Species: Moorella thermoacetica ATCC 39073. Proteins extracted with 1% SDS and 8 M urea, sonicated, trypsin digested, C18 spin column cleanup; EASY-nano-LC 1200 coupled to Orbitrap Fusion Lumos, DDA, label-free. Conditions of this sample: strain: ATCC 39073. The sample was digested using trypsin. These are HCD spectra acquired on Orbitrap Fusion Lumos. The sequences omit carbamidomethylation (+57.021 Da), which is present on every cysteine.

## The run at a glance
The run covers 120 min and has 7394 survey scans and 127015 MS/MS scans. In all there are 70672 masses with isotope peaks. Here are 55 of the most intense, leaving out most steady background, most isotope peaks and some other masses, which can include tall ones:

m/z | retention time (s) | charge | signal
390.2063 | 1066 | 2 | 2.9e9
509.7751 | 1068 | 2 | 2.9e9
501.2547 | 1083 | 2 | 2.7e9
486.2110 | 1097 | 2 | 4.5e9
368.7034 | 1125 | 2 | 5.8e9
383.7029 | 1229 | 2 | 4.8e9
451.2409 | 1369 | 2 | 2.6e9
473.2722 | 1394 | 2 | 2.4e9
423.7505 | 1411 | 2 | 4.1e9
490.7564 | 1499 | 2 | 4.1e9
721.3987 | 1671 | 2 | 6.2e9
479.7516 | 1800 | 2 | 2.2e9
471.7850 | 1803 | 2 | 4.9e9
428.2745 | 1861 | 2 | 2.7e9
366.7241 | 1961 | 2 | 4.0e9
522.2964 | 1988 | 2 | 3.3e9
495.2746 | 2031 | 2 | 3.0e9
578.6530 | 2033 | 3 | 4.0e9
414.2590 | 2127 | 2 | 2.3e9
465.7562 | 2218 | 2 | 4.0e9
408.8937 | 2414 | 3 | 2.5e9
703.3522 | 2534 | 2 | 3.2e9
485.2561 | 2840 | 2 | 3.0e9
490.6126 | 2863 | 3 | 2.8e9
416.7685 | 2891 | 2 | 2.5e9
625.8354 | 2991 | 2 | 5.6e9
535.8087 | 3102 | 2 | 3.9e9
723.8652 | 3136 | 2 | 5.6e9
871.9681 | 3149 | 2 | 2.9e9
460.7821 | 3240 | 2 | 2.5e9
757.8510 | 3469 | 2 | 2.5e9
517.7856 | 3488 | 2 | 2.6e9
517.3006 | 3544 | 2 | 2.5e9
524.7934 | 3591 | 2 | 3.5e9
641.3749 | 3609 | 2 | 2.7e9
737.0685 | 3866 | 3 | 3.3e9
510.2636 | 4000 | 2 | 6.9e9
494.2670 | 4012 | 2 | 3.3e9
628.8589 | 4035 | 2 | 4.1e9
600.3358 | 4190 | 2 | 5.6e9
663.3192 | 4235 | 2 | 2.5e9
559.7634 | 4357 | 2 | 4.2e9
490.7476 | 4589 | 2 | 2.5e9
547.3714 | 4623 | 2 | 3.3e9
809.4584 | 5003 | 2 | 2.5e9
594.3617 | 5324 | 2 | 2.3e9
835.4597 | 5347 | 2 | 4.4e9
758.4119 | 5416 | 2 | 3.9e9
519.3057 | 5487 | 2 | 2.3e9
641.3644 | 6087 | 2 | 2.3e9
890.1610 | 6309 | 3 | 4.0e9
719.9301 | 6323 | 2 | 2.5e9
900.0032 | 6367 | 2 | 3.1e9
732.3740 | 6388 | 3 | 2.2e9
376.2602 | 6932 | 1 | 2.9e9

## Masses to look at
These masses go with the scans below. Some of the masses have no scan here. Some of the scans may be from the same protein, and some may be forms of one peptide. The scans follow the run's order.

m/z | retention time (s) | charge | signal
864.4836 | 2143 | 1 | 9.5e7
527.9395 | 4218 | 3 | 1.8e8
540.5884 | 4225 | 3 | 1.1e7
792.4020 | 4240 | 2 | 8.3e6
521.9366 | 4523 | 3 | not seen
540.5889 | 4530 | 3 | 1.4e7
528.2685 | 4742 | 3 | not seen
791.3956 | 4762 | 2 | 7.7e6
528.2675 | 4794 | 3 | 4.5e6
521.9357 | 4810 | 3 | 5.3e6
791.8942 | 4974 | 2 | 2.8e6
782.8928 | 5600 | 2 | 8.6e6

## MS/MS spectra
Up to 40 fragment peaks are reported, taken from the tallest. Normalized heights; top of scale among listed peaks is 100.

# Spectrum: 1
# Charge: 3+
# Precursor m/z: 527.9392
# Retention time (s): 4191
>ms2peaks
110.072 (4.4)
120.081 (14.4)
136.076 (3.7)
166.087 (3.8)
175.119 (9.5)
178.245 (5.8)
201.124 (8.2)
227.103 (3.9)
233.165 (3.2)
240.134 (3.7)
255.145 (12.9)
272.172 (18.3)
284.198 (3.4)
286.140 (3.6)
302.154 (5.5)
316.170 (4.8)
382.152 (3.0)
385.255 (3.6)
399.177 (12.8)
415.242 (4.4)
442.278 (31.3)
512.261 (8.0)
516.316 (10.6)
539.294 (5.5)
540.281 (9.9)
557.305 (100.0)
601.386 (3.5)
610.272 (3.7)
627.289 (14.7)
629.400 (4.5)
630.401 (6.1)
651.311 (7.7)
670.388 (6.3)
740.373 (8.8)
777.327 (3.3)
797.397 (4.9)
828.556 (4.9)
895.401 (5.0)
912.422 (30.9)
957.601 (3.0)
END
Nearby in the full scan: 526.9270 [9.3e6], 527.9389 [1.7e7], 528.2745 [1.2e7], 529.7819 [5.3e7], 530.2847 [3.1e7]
Top candidate: FNHLDLGDIDGIPR - 99%
Annotated peaks: 110.07 H immonium, 120.08 F immonium, 175.12 y1, 255.15 y2-NH3, 272.17 y2, 286.14 internal DLG, 382.15 b3-NH3, 385.26 y3, 399.18 b3, 442.28 y4, 512.26 b4, 539.29 y5-H2O, 540.28 y5-NH3, 557.31 y5, 627.29 b5, 670.39 y6, 740.37 b6, 797.40 b7, 895.40 b8-NH3, 912.42 b8

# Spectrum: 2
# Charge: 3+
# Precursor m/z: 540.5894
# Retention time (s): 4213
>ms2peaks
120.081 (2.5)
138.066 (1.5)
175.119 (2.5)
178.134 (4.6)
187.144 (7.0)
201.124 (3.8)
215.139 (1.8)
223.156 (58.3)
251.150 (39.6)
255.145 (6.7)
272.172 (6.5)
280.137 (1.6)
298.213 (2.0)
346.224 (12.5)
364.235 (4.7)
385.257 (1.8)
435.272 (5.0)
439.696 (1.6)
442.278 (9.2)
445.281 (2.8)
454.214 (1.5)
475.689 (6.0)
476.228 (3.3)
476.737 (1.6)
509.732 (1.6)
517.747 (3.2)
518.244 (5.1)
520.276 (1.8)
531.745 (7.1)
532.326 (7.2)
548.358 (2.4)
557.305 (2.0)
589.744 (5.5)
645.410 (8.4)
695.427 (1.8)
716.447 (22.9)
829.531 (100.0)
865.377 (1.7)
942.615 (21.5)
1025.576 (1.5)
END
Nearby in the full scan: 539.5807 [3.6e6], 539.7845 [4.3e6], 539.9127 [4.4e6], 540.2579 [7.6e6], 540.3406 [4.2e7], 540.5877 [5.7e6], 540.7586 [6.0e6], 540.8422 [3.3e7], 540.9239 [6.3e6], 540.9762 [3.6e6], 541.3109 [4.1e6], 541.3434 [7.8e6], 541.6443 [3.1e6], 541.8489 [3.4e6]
Top candidate: FNHLDLGDIDGIPR plus a calcium ion in place of two protons (+37.947 Da), site not determined - 40% / other - 60%
Annotated peaks: 120.08 F immonium, 175.12 y1, 255.15 y2-NH3, 272.17 y2, 385.26 y3, 442.28 y4, 475.69 b8(2+), 557.31 y5, 589.74 b10(2+)

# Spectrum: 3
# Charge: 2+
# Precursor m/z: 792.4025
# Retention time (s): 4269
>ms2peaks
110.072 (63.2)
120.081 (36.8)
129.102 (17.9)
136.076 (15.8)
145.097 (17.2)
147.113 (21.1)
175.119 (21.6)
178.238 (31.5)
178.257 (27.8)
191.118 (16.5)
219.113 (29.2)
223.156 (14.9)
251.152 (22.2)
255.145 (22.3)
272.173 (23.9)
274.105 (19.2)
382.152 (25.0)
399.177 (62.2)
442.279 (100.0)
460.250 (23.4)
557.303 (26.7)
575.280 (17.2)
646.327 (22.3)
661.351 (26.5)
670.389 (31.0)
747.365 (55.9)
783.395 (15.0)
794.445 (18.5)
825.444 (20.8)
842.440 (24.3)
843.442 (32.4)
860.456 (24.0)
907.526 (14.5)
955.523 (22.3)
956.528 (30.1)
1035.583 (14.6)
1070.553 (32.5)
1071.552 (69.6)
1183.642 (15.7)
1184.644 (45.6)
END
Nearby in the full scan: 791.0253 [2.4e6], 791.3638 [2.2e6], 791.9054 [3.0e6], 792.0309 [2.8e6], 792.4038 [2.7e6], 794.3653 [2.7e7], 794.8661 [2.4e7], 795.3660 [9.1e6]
Top candidate: FNHLDLGDIDGIPR as its M+2 isotope - 85% / other - 15%
Annotated peaks: 110.07 H immonium, 120.08 F immonium, 175.12 y1, 223.16 internal HL-CO, 251.15 internal HL, 255.15 y2-NH3, 272.17 y2, 382.15 b3-NH3, 399.18 b3, 442.28 y4, 557.30 y5, 670.39 y6, 842.44 y8, 843.44 y8 iso1, 955.52 y9, 956.53 y9 iso1, 1070.55 y10, 1071.55 y10 iso1, 1183.64 y11, 1184.64 y11 iso1

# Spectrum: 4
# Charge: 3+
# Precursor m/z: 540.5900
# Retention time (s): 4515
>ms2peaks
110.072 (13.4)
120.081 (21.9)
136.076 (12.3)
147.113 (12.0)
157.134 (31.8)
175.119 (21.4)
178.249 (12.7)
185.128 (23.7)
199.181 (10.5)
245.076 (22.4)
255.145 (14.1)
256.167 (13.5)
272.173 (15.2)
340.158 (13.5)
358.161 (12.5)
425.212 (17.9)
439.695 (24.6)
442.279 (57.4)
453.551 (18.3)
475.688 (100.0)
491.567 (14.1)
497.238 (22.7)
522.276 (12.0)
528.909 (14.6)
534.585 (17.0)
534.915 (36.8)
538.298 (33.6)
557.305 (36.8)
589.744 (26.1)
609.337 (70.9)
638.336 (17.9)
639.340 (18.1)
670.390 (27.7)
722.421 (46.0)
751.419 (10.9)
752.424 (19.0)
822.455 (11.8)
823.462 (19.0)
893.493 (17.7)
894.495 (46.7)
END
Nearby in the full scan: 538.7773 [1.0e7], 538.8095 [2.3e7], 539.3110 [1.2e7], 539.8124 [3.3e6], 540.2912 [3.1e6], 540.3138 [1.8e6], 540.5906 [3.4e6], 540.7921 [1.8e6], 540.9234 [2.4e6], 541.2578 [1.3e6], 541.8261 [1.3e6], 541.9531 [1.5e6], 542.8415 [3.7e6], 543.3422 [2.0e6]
Top candidate: FNHLDLGDIDGIPR, carrying a potassium ion in place of a proton (+37.956 Da) at an undetermined site - 40% / other - 60%
Annotated peaks: 110.07 H immonium, 120.08 F immonium, 175.12 y1, 255.15 y2-NH3, 272.17 y2, 442.28 y4, 453.55 y12(3+), 475.69 b8(2+), 491.57 y13(3+), 497.24 y9(2+), 534.59 prec-H2O(3+), 534.92 prec-NH3(3+), 557.31 y5, 589.74 b10(2+), 670.39 y6

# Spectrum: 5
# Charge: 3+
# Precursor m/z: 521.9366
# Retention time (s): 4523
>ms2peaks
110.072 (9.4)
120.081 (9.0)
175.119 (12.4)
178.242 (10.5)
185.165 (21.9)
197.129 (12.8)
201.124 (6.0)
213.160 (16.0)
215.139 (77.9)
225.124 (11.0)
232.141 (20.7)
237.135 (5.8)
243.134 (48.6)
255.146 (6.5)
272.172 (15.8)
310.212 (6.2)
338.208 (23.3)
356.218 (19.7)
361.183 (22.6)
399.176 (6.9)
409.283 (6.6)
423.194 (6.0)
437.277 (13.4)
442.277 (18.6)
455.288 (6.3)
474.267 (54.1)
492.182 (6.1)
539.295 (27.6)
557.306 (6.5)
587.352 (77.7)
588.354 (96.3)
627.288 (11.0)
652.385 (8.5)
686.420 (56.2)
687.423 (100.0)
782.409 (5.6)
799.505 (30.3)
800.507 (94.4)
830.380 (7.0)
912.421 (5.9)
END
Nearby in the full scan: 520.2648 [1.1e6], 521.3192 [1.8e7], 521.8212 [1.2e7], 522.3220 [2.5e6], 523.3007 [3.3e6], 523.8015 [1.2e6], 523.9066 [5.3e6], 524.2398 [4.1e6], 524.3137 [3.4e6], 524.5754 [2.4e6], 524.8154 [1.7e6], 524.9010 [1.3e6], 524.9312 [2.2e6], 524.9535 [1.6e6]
Top candidate: FNHLDLGDID(-h2o)GIPR - 40% / other - 60%
Annotated peaks: 110.07 H immonium, 120.08 F immonium, 175.12 y1, 255.15 y2-NH3, 272.17 y2, 399.18 b3, 442.28 y4, 539.30 y5, 627.29 b5, 652.39 y6, 912.42 b8

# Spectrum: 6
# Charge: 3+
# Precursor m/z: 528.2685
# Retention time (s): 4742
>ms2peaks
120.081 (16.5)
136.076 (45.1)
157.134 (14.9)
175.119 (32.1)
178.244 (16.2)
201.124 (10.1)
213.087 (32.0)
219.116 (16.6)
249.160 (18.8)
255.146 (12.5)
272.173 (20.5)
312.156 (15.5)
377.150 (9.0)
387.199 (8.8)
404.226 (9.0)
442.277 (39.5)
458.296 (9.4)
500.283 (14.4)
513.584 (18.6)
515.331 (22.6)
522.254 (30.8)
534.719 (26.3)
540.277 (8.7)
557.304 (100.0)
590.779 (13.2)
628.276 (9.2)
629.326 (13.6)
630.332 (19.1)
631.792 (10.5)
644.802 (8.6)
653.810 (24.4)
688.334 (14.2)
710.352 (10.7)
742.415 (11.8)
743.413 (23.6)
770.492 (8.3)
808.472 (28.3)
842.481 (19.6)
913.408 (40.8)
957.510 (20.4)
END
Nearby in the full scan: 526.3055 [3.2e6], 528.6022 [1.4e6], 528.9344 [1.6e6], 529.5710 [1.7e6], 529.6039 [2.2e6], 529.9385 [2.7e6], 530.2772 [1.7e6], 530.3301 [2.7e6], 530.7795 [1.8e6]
Compared with scan 1, the neutral mass is about 0.99 Da heavier. The peaks in common include scan 1's y1, y2, y4 and y5. Moved by the same mass: scan 1's b5 to 628.28, b8 to 913.41.
Top candidate: FN(deam)HLDLGDIDGIPR - 85% / other - 15%
Annotated peaks: 120.08 F immonium, 175.12 y1, 255.15 y2-NH3, 272.17 y2, 442.28 y4, 540.28 y5-NH3, 557.30 y5, 628.28 b5, 913.41 b8

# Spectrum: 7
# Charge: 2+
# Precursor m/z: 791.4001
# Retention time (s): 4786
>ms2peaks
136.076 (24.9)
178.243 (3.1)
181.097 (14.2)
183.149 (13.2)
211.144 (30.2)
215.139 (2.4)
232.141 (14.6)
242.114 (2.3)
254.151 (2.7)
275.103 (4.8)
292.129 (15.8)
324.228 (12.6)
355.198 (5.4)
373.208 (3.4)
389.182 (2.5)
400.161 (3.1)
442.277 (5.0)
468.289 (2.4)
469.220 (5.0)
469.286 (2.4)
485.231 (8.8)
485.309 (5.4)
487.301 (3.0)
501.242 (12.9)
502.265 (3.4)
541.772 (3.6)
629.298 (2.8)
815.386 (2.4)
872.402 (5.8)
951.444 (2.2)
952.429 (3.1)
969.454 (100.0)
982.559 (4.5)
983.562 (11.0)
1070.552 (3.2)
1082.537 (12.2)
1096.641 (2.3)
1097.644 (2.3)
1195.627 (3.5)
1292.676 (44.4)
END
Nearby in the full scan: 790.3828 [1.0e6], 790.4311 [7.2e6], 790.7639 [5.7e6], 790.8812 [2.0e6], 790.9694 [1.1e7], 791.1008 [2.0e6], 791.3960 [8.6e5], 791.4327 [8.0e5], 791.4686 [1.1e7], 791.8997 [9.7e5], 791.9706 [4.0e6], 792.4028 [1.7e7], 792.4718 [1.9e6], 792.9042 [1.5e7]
Top candidate: FNHLDLGDIDGIPR - 60% / other - 40%
Annotated peaks: 442.28 y4, 1070.55 y10

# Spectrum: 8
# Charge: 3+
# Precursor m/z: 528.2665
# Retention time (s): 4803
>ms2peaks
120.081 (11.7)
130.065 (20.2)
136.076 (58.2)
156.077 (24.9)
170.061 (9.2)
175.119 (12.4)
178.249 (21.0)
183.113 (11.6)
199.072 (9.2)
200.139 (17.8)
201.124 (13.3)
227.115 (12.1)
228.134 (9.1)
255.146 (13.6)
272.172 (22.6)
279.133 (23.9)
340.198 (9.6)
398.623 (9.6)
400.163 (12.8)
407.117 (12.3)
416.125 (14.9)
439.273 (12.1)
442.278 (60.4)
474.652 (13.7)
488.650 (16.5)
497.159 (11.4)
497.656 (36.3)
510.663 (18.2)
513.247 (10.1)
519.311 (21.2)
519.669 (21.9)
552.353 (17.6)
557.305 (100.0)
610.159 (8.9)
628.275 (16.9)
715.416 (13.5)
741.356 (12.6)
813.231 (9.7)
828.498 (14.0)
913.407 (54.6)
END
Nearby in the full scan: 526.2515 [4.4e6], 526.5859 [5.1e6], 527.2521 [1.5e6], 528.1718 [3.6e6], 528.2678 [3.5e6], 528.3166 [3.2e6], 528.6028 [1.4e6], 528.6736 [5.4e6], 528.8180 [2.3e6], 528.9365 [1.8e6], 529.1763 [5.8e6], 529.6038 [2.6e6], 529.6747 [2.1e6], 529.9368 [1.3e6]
The same precursor as scan 6. Recurring here: scan 6's b5, b8, y1, y2, y4 and y5.
Top candidate: FN(deam)HLDLGDIDGIPR - 95%
Annotated peaks: 120.08 F immonium, 175.12 y1, 255.15 y2-NH3, 272.17 y2, 400.16 b3, 442.28 y4, 513.25 b4, 557.31 y5, 628.28 b5, 741.36 b6, 913.41 b8

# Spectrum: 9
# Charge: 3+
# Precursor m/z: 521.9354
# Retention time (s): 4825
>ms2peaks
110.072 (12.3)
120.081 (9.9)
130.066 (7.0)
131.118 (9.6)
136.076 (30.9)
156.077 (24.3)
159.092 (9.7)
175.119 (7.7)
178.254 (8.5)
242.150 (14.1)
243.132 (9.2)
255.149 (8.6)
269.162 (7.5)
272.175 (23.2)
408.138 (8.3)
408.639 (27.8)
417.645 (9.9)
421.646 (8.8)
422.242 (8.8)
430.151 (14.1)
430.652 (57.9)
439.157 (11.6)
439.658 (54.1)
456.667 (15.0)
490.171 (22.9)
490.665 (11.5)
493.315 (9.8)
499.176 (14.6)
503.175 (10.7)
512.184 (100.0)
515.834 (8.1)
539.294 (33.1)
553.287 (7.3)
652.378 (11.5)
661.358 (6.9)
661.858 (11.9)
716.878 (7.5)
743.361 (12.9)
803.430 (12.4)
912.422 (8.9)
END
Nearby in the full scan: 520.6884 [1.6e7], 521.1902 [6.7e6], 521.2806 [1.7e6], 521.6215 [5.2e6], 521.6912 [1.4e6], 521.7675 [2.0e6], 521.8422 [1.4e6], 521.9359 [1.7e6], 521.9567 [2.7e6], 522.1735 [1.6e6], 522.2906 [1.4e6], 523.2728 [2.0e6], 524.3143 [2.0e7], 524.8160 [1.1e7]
Top candidate: FNHLDLGDID(-h2o)GIPR - 40% / other - 60%
Annotated peaks: 110.07 H immonium, 120.08 F immonium, 175.12 y1, 272.18 y2, 539.29 y5, 652.38 y6, 912.42 b8

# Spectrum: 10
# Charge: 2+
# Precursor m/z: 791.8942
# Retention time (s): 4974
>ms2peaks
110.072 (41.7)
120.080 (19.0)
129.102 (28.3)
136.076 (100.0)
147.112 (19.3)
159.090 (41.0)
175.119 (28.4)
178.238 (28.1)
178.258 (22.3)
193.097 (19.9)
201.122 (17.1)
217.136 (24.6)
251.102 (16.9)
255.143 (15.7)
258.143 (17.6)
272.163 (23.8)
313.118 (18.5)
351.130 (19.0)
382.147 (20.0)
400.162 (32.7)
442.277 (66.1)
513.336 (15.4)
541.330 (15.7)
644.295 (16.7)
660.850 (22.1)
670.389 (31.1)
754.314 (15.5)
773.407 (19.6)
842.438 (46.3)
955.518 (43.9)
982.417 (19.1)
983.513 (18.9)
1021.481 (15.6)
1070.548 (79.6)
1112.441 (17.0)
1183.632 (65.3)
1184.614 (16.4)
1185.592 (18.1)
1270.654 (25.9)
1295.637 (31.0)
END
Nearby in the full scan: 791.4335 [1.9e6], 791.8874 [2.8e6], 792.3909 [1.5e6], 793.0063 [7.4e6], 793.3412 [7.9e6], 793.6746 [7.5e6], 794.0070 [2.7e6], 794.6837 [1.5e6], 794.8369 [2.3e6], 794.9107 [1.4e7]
Same neutral mass as scan 8, in a different charge state, but 3 min later. The peaks in common include that scan's b3, y1 and y4.
Top candidate: FN(deam)HLDLGDIDGIPR - 98%
Annotated peaks: 110.07 H immonium, 120.08 F immonium, 175.12 y1, 255.14 y2-NH3, 382.15 b3-H2O, 400.16 b3, 442.28 y4, 660.85 y12(2+), 670.39 y6, 842.44 y8, 955.52 y9, 1070.55 y10, 1183.63 y11

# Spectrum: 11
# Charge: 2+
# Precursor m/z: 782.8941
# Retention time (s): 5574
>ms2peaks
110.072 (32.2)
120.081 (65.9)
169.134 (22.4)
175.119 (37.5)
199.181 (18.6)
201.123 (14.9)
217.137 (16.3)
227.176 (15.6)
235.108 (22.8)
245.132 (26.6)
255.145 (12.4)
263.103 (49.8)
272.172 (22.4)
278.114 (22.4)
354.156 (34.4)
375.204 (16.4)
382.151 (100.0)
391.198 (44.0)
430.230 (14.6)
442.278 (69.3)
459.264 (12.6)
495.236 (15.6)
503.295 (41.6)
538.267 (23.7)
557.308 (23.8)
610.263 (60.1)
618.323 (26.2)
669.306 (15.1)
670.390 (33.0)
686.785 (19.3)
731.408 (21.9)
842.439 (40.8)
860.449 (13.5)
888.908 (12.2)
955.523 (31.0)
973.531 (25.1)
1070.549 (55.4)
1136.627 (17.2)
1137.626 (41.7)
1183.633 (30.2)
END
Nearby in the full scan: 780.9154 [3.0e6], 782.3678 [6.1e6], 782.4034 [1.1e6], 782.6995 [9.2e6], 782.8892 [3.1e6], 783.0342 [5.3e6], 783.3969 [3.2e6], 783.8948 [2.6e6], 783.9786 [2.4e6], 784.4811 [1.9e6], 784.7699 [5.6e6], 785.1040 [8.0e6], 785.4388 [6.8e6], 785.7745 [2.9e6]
Against scan 1, this peptide measures about 17.02 Da lighter. Shared peaks include that scan's y1, y2, y4, y5 and y6. Shifted by that mass: scan 1's b3 to 382.15, b4 to 495.24, b5 to 610.26.
Top candidate: FN(-nh3)HLDLGDIDGIPR - 70% / other - 30%
Annotated peaks: 110.07 H immonium, 120.08 F immonium, 175.12 y1, 255.15 y2-NH3, 272.17 y2, 354.16 a3, 382.15 b3, 442.28 y4, 495.24 b4, 557.31 y5, 610.26 b5, 670.39 y6, 842.44 y8, 955.52 y9, 1070.55 y10, 1183.63 y11

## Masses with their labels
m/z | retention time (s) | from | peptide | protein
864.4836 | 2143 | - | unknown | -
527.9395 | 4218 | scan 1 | FNHLDLGDIDGIPR | hcp
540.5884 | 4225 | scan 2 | FNHLDLGDIDGIPR and a calcium ion in place of two protons (+37.947 Da), position not fixed by the fragments (only a guess) | hcp, if the peptide is right
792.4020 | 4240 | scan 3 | FNHLDLGDIDGIPR as its M+2 isotope | hcp
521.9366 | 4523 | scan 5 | FNHLDLGDID(-h2o)GIPR (only a guess) | hcp, if the peptide is right
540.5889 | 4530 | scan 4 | FNHLDLGDIDGIPR, carrying a potassium ion in place of a proton (+37.956 Da) at an undetermined site (only a guess) | hcp, if the peptide is right
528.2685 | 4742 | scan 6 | FN(deam)HLDLGDIDGIPR | hcp
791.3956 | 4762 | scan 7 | FNHLDLGDIDGIPR (uncertain) | hcp, if the peptide is right
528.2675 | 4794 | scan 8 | FN(deam)HLDLGDIDGIPR | hcp
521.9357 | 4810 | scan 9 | FNHLDLGDID(-h2o)GIPR (only a guess) | hcp, if the peptide is right
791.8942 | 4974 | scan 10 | FN(deam)HLDLGDIDGIPR | hcp
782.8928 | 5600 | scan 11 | FN(-nh3)HLDLGDIDGIPR (uncertain) | hcp, if the peptide is right